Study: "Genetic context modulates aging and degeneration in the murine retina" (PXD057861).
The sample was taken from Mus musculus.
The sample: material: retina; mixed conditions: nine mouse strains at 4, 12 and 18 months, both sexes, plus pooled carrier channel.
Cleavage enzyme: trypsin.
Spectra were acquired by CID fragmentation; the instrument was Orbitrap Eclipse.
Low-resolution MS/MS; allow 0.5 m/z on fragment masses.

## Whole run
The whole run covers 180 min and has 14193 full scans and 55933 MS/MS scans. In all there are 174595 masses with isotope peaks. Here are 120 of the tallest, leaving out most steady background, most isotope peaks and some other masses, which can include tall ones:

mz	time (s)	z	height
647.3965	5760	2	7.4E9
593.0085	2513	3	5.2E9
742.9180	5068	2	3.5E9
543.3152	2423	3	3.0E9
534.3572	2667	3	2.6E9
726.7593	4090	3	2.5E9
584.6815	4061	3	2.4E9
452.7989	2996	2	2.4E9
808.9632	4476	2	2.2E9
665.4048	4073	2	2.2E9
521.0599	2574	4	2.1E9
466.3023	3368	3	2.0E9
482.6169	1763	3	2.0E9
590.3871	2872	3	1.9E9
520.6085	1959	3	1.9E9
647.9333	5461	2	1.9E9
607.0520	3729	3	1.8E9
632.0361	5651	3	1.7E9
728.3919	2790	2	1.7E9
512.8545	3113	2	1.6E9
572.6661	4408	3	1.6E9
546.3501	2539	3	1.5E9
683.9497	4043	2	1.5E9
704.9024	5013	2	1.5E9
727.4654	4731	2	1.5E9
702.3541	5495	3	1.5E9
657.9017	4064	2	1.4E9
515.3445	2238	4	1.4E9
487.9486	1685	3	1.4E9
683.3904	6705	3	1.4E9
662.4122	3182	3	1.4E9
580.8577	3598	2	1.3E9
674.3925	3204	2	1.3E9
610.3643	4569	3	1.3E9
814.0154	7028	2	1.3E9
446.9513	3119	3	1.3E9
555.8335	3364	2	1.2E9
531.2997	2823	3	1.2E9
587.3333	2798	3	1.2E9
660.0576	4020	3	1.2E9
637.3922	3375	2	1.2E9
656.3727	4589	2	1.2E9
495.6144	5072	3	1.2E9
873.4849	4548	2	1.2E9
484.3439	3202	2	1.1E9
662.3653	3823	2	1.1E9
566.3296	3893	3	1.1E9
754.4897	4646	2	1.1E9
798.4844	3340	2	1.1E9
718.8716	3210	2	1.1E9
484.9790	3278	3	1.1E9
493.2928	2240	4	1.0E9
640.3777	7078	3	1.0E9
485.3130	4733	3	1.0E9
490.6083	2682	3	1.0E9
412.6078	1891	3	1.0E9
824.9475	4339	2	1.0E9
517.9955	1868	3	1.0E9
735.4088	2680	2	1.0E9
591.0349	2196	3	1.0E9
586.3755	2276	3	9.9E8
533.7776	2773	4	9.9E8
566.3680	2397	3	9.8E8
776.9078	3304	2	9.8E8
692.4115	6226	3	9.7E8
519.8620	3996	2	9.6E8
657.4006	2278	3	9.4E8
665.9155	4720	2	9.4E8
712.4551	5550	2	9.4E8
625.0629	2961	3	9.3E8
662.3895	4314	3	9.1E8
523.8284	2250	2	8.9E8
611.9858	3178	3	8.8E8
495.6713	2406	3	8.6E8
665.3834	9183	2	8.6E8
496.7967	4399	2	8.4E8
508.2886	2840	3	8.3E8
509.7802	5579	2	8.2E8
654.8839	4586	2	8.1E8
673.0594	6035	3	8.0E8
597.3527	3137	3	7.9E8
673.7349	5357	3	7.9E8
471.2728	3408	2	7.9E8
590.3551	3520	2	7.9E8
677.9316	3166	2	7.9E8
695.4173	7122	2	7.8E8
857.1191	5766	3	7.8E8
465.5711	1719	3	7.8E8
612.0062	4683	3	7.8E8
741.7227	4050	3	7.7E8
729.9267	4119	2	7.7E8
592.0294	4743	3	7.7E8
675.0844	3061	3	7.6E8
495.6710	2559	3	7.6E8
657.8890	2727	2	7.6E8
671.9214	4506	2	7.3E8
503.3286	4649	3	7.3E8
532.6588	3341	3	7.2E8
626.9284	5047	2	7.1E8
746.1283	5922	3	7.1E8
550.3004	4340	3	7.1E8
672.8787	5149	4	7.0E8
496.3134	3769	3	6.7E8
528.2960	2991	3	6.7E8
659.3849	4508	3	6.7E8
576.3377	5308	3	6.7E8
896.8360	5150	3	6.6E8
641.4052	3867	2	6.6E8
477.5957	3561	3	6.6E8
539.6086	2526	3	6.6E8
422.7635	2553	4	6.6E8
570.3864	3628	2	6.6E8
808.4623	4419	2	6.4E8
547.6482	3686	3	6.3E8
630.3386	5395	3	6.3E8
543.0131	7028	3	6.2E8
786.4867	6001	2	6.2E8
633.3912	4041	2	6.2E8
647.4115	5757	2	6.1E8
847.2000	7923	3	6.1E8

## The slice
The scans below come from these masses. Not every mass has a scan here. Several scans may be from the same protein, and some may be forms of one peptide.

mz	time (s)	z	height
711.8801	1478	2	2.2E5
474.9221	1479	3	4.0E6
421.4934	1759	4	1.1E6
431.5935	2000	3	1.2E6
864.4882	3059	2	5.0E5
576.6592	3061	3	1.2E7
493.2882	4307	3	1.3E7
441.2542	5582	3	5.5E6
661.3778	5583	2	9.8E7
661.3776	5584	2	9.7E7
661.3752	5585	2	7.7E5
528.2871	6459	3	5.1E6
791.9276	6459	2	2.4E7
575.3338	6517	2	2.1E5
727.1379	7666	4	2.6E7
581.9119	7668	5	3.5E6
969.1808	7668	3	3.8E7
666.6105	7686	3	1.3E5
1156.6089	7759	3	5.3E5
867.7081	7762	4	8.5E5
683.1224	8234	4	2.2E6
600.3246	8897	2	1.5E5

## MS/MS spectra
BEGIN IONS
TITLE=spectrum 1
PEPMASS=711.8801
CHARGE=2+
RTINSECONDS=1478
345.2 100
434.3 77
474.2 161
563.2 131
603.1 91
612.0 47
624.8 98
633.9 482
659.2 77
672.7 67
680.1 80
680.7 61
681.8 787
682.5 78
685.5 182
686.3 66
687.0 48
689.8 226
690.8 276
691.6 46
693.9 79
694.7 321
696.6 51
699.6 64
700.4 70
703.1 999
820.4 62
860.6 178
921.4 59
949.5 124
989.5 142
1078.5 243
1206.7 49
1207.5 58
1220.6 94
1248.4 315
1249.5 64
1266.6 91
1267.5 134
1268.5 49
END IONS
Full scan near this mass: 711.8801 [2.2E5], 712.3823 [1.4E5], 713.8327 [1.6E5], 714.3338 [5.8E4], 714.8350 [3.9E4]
Suggested sequence: [+304.2071]-EETREEAVR
Confidence: almost certain, 99%
Source protein: Retinaldehyde-binding protein 1 (Rlbp1, Q9Z275)
Matched peaks: 345.2 (y3); 474.2 (y4); 603.1 (y5); 989.5 (y8); 434.3 (b1); 563.2 (b2); 820.4 (b4); 949.5 (b5); 1078.5 (b6); 1248.4 (b8); 624.8 (b8++); 921.4 (a5); 1220.6 (a8); 703.1 (parent-H2O++); 1249.5 (b8 iso1)

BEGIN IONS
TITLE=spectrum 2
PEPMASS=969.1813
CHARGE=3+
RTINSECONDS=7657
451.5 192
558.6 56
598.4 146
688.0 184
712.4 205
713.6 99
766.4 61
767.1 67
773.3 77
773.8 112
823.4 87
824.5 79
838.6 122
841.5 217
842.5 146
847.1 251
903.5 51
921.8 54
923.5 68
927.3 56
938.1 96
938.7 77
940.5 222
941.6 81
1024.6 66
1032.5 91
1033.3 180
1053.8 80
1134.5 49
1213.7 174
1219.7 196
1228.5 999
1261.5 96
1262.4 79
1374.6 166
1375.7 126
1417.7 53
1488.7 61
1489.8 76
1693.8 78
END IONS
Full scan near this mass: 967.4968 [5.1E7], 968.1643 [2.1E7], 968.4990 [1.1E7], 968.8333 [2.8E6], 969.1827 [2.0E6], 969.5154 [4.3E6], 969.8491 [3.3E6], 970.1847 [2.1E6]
Suggested sequence: [+304.2071]-LLENEETQINGFC[+57.0215]IVENFK[+304.2071]
Confidence: almost certain, 99%
Source protein: Retinaldehyde-binding protein 1 (Rlbp1, Q9Z275)
Matched peaks: 451.5 (y1); 598.4 (y2); 712.4 (y3); 841.5 (y4); 940.5 (y5); 1053.8 (y6); 1213.7 (y7); 1417.7 (y9); 766.4 (y10++); 903.5 (b5); 1032.5 (b6); 1261.5 (b8); 1374.6 (b9); 688.0 (b9++); 1488.7 (b10); 773.8 (b11++); 847.1 (b12++); 927.3 (b13++); 1033.3 (b15++); 1228.5 (b18++); 923.5 (y5-NH3); 823.4 (y4-H2O or y11++); 713.6 (y3 iso1); 842.5 (y4 iso1); 941.6 (y5 iso1); 1262.4 (b8 iso1); 1375.7 (b9 iso1)

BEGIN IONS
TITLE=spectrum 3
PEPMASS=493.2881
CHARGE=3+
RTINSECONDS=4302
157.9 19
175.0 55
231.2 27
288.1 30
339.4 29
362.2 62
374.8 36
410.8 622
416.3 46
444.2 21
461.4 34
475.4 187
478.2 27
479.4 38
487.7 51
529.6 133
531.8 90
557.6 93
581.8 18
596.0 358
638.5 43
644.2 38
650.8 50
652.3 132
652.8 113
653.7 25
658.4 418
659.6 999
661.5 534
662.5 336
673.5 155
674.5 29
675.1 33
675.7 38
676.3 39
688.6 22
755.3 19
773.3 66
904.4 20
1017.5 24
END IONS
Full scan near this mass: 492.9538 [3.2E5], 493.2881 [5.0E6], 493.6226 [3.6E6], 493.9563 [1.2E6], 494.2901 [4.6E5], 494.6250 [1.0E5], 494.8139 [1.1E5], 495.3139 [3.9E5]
Suggested sequence: [+304.2071]-RLMDELQLR
Confidence: almost certain, 99%
Source protein: Rod outer segment membrane protein 1 (Rom1, P32958)
Matched peaks: 175.0 (y1); 416.3 (y3); 529.6 (y4); 658.4 (y5); 773.3 (y6); 904.4 (y7); 1017.5 (y8); 461.4 (b1); 231.2 (b1++); 410.8 (b4++); 475.4 (b5++); 531.8 (b6++); 596.0 (b7++); 652.3 (b8++)

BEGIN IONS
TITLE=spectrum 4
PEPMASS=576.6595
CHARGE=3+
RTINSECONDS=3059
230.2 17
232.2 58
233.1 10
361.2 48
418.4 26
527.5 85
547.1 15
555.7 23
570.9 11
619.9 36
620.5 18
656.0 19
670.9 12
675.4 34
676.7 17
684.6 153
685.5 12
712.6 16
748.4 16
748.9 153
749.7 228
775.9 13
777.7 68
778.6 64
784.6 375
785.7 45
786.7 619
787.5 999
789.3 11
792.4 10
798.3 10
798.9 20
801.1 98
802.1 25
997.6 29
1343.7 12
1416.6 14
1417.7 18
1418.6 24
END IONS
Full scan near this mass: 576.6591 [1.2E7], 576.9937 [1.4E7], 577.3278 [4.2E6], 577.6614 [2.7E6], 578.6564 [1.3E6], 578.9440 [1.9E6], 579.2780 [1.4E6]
Suggested sequence: [+304.2071]-LQEMK[+304.2071]EEGR
Confidence: almost certain, 99%
Source protein: Solute carrier family 2, facilitated glucose transporter member 1 (Slc2a1, P17809)
Matched peaks: 232.2 (y2); 361.2 (y3); 527.5 (y6++); 418.4 (b1); 675.4 (b3); 619.9 (b5++); 684.6 (b6++); 748.9 (b7++); 777.7 (b8++)

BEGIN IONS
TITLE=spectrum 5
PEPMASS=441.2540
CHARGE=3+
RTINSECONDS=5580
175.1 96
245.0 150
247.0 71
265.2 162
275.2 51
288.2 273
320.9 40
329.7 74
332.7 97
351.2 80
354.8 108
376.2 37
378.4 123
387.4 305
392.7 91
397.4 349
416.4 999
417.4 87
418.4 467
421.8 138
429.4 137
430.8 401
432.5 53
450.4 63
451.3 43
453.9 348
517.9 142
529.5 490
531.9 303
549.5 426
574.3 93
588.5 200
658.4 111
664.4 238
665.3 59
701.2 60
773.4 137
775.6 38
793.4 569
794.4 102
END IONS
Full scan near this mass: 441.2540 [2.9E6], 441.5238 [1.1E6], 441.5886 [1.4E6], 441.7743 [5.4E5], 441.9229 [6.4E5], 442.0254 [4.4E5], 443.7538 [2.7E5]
Against scan 3, this peptide measures about 156.10 Da lighter. Recurring here: scan 3's y1, y3, y4, y5 and y6. Shifted by that mass, divided by the ion's charge: that scan's b4++ to 332.7 (b3++ here), b5++ to 397.4 (b4++ here), b6++ to 453.9 (b5++ here), b7++ to 517.9 (b6++ here), b8++ to 574.3 (b7++ here).
Suggested sequence: [+304.2071]-LMDELQLR
Confidence: almost certain, 99%
Source protein: Rod outer segment membrane protein 1 (Rom1, P32958)
Matched peaks: 175.1 (y1); 288.2 (y2); 416.4 (y3); 529.5 (y4); 265.2 (y4++); 658.4 (y5); 329.7 (y5++); 773.4 (y6); 387.4 (y6++); 418.4 (b1); 275.2 (b2++); 664.4 (b3); 332.7 (b3++); 793.4 (b4); 397.4 (b4++); 453.9 (b5++); 517.9 (b6++); 574.3 (b7++); 320.9 (y5-H2O++); 378.4 (y6-H2O++); 417.4 (y3 iso1); 665.3 (b3 iso1); 794.4 (b4 iso1)

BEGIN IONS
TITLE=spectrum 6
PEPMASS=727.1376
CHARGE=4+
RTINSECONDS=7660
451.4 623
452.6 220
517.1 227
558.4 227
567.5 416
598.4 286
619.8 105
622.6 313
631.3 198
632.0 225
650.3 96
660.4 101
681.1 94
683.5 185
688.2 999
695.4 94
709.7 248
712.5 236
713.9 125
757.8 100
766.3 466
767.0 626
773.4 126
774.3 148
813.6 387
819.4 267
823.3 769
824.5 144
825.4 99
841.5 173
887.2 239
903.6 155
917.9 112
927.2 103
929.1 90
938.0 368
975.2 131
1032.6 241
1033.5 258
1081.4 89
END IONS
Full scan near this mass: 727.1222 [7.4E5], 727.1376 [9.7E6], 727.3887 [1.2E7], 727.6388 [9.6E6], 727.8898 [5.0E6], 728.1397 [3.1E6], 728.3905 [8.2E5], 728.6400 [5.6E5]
The same neutral mass as scan 2, in a different charge state and at about the same time. Shared peaks include scan 2's b9++, b11++, b13++, y1, y2, y3, y4 and y10++.
Suggested sequence: [+304.2071]-LLENEETQINGFC[+57.0215]IVENFK[+304.2071]
Confidence: almost certain, 99%
Source protein: Retinaldehyde-binding protein 1 (Rlbp1, Q9Z275)
Matched peaks: 451.4 (y1); 598.4 (y2); 712.5 (y3); 841.5 (y4); 681.1 (y8++); 709.7 (y9++); 766.3 (y10++); 823.3 (y11++); 887.2 (y12++); 938.0 (y13++); 660.4 (b3); 903.6 (b5); 1032.6 (b6); 567.5 (b7++); 688.2 (b9++); 773.4 (b11++); 927.2 (b13++); 695.4 (y3-NH3); 452.6 (y1 iso1)

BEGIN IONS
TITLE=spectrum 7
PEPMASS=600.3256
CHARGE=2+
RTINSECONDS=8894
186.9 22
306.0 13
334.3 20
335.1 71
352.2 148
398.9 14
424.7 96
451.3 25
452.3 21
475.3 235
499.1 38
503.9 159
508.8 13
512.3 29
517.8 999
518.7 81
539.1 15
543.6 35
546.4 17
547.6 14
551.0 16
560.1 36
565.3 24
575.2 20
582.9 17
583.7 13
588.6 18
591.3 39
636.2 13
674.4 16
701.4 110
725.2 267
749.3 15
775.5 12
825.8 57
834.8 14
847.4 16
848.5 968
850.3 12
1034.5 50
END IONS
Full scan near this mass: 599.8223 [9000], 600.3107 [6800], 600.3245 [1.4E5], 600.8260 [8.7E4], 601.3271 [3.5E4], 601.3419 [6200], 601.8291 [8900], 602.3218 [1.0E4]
Suggested sequence: [+304.2071]-GIPEFWF
Confidence: highly likely, 95%
Source protein: Nucleosome assembly protein 1-like 4 (Nap1l4, Q78ZA7)
Matched peaks: 352.2 (y2); 499.1 (y3); 725.2 (y5); 475.3 (b2); 701.4 (b4); 848.5 (b5); 1034.5 (b6); 335.1 (y2-NH3); 591.3 (parent-H2O++)

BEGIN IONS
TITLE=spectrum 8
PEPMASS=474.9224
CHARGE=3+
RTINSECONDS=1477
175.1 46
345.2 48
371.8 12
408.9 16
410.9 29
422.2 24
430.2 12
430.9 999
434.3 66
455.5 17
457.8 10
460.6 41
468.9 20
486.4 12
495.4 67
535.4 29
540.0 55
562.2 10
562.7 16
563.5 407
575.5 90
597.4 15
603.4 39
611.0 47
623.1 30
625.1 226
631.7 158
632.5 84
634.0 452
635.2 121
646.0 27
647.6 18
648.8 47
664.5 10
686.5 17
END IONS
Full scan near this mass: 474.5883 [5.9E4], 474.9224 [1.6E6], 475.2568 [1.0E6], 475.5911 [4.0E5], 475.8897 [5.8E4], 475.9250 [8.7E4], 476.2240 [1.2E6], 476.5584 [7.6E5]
Same neutral mass as scan 1, in a different charge state and at about the same time. Recurring here: scan 1's b1, b2, b8++, y3 and y5.
Suggested sequence: [+304.2071]-EETREEAVR
Confidence: almost certain, 99%
Source protein: Retinaldehyde-binding protein 1 (Rlbp1, Q9Z275)
Matched peaks: 175.1 (y1); 345.2 (y3); 603.4 (y5); 430.9 (y7++); 495.4 (y8++); 434.3 (b1); 563.5 (b2); 410.9 (b4++); 540.0 (b6++); 575.5 (b7++); 625.1 (b8++); 535.4 (a2)

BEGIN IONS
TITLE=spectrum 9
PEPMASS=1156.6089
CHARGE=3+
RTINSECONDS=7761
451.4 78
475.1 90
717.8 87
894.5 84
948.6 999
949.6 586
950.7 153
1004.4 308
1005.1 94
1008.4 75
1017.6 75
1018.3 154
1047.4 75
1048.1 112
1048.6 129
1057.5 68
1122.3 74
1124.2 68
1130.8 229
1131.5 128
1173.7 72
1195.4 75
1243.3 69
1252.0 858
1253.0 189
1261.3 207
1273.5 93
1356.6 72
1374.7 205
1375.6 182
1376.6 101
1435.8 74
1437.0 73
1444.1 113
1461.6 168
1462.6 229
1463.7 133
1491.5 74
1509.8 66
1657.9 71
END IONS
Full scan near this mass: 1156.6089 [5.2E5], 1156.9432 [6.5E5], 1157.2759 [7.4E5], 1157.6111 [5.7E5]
Suggested sequence: [+304.2071]-FVVEDYDTTSPNDFVGQSTLPLSSLK[+304.2071]
Confidence: highly likely, 90%
Source protein: 1-phosphatidylinositol 4,5-bisphosphate phosphodiesterase delta-3 (Plcd3, Q8K2J0)
Matched peaks: 451.4 (y1); 948.6 (y6); 475.1 (y6++); 717.8 (y11++); 1004.4 (y16++); 1048.1 (y17++); 1057.5 (b6); 1273.5 (b8); 1374.7 (b9); 1461.6 (b10); 1017.6 (b15++); 1008.4 (b15-H2O++); 1252.0 (b20-H2O++); 894.5 (b5 or b13++); 1444.1 (b24-H2O++ or b24-NH3++); 949.6 (y6 iso1); 1375.6 (b9 iso1)

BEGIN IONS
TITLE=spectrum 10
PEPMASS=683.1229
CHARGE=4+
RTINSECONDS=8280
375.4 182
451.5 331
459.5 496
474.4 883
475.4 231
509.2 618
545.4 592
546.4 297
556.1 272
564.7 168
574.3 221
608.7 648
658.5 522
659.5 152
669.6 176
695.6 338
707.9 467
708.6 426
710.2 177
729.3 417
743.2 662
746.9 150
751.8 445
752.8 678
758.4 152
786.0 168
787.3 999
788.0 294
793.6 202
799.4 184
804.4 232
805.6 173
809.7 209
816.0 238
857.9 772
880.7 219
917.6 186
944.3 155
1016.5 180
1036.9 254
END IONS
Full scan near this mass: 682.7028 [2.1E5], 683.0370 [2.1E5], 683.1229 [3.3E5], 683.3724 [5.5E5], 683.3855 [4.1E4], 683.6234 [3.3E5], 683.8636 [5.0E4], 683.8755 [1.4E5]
Suggested sequence: [+304.2071]-ELQELVQAQAASGEELALAVAER
Confidence: highly likely, 90%
Source protein: Retinaldehyde-binding protein 1 (Rlbp1, Q9Z275)
Matched peaks: 375.4 (y3); 474.4 (y4); 545.4 (y5); 658.5 (y6); 729.3 (y7); 793.6 (y16++); 857.9 (y17++); 804.4 (b4); 917.6 (b5); 1016.5 (b6); 787.3 (b12++); 1036.9 (b17++); 475.4 (y4 iso1); 659.5 (y6 iso1)

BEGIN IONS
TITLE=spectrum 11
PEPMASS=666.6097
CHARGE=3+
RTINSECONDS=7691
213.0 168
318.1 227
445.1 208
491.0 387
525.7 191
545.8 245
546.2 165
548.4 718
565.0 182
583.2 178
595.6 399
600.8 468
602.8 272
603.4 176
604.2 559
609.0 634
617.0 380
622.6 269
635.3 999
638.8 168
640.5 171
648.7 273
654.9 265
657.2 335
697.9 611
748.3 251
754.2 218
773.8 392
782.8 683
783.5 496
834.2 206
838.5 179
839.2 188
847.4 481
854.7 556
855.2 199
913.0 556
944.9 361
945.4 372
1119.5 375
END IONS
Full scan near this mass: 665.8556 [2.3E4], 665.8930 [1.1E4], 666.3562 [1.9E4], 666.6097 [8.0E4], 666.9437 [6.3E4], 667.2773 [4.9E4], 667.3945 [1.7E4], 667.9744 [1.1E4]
Suggested sequence: [+42.0106]-MMEGLDDGPDFLSEEDR
Confidence: almost certain, 99%
Source protein: Sorting nexin-6 (Snx6, Q6P8X1)
Matched peaks: 548.4 (y4); 635.3 (y5); 318.1 (y5++); 748.3 (y6); 583.2 (y10++); 640.5 (y11++); 697.9 (y12++); 754.2 (y13++); 782.8 (y14++); 847.4 (y15++); 913.0 (y16++); 491.0 (b4); 604.2 (b5); 834.2 (b7); 854.7 (b15++); 838.5 (y15-H2O++); 617.0 (b11-H2O++)

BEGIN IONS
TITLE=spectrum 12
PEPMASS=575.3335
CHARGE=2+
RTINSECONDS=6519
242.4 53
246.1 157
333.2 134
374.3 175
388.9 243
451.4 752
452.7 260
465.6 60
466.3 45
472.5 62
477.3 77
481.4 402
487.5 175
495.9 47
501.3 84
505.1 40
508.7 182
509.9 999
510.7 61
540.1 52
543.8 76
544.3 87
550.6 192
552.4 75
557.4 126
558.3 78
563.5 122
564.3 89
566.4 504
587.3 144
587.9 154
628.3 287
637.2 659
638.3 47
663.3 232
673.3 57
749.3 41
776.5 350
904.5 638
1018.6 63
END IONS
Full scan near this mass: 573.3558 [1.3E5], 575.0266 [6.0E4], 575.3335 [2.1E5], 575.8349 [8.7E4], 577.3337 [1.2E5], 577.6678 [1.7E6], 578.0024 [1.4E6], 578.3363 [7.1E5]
Suggested sequence: [+304.2071]-TAWLQGGL
Confidence: almost certain, 99%
Source protein: Rod outer segment membrane protein 1 (Rom1, P32958)
Matched peaks: 246.1 (y3); 374.3 (y4); 487.5 (y5); 673.3 (y6); 477.3 (b2); 663.3 (b3); 776.5 (b4); 904.5 (b5); 1018.6 (b7); 566.4 (parent-H2O++)

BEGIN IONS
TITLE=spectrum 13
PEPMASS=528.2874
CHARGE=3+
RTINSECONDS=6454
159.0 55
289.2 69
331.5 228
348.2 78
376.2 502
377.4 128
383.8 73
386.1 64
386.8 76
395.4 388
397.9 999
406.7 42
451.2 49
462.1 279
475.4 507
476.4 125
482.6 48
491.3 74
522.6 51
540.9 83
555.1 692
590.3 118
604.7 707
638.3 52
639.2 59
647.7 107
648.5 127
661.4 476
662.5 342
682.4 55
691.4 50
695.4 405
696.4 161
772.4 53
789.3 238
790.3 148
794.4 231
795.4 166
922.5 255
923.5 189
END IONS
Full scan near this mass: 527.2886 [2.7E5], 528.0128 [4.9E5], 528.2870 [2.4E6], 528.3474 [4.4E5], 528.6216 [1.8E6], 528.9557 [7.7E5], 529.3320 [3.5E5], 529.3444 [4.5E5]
Suggested sequence: [+304.2071]-WFGVQWVSNR
Confidence: almost certain, 99%
Source protein: Rod outer segment membrane protein 1 (Rom1, P32958)
Matched peaks: 289.2 (y2); 376.2 (y3); 475.4 (y4); 661.4 (y5); 331.5 (y5++); 789.3 (y6); 395.4 (y6++); 491.3 (b1); 638.3 (b2); 695.4 (b3); 348.2 (b3++); 794.4 (b4); 397.9 (b4++); 922.5 (b5); 462.1 (b5++); 555.1 (b6++); 604.7 (b7++); 647.7 (b8++); 772.4 (y6-NH3); 386.1 (y6-H2O++); 159.0 (imm(W)); 377.4 (y3 iso1); 476.4 (y4 iso1); 696.4 (b3 iso1); 790.3 (y6 iso1); 923.5 (b5 iso1)

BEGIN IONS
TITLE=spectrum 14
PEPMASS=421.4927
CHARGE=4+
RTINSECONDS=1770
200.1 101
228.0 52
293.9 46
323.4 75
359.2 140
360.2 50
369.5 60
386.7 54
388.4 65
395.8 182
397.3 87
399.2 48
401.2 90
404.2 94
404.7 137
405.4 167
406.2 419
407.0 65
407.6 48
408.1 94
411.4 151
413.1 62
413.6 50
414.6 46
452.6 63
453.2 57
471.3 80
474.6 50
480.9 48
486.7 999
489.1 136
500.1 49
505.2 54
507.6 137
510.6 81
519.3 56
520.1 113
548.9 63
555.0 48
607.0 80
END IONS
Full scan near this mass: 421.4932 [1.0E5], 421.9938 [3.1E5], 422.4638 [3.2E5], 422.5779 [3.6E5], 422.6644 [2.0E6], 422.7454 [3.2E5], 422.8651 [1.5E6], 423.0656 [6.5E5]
Suggested sequence: not identified

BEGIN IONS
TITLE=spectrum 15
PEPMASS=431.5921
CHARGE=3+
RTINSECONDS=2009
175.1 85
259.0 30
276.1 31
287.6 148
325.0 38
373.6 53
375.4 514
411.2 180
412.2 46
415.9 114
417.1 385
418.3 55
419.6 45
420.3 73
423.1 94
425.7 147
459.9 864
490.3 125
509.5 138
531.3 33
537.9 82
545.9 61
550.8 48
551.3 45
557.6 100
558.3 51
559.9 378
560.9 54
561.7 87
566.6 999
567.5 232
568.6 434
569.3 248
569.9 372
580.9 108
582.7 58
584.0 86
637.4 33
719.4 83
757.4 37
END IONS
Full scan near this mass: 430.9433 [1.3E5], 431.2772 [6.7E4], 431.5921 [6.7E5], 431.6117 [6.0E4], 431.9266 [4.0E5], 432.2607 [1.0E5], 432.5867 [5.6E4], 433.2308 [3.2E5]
Suggested sequence: [+304.2071]-LRGTADVTR
Confidence: almost certain, 99%
Source protein: Solute carrier family 2, facilitated glucose transporter member 1 (Slc2a1, P17809)
Matched peaks: 175.1 (y1); 276.1 (y2); 375.4 (y3); 490.3 (y4); 719.4 (y7); 287.6 (b2++); 459.9 (b6++); 509.5 (b7++); 559.9 (b8++); 557.6 (b2-NH3); 425.7 (parent-H2O+++)

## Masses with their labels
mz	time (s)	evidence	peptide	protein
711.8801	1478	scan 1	[+304.2071]-EETREEAVR	Rlbp1
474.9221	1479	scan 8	[+304.2071]-EETREEAVR	Rlbp1
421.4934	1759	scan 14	unknown	-
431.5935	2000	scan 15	[+304.2071]-LRGTADVTR	Slc2a1
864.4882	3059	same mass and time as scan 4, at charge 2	[+304.2071]-LQEMK[+304.2071]EEGR	Slc2a1
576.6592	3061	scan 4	[+304.2071]-LQEMK[+304.2071]EEGR	Slc2a1
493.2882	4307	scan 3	[+304.2071]-RLMDELQLR	Rom1
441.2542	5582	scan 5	[+304.2071]-LMDELQLR	Rom1
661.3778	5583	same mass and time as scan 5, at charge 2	[+304.2071]-LMDELQLR	Rom1
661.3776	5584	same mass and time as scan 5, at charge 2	[+304.2071]-LMDELQLR	Rom1
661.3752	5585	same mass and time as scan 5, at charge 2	[+304.2071]-LMDELQLR	Rom1
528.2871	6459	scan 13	[+304.2071]-WFGVQWVSNR	Rom1
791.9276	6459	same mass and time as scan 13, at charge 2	[+304.2071]-WFGVQWVSNR	Rom1
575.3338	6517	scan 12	[+304.2071]-TAWLQGGL	Rom1
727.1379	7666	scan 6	[+304.2071]-LLENEETQINGFC[+57.0215]IVENFK[+304.2071]	Rlbp1
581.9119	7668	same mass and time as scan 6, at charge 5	[+304.2071]-LLENEETQINGFC[+57.0215]IVENFK[+304.2071]	Rlbp1
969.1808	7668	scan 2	[+304.2071]-LLENEETQINGFC[+57.0215]IVENFK[+304.2071]	Rlbp1
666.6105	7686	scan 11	[+42.0106]-MMEGLDDGPDFLSEEDR	Snx6
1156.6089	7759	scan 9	[+304.2071]-FVVEDYDTTSPNDFVGQSTLPLSSLK[+304.2071]	Plcd3
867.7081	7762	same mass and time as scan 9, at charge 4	[+304.2071]-FVVEDYDTTSPNDFVGQSTLPLSSLK[+304.2071]	Plcd3
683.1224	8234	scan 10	[+304.2071]-ELQELVQAQAASGEELALAVAER	Rlbp1
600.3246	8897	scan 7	[+304.2071]-GIPEFWF	Nap1l4

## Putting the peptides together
- Scans 1, 2, 6, 8 and 10: 3 peptides of Retinaldehyde-binding protein 1 (Rlbp1, Q9Z275). These scans cover residues 56-87 and 187-205 of its 317 residues.
- Scans 3, 5, 12 and 13: 4 peptides of Rod outer segment membrane protein 1 (Rom1, P32958). These scans cover residues 157-165, 177-186 and 321-328 of its 351 residues.
- Scans 4 and 15: 2 peptides of Solute carrier family 2, facilitated glucose transporter member 1 (Slc2a1, P17809). These scans cover residues 231-239 and 241-249 of its 492 residues.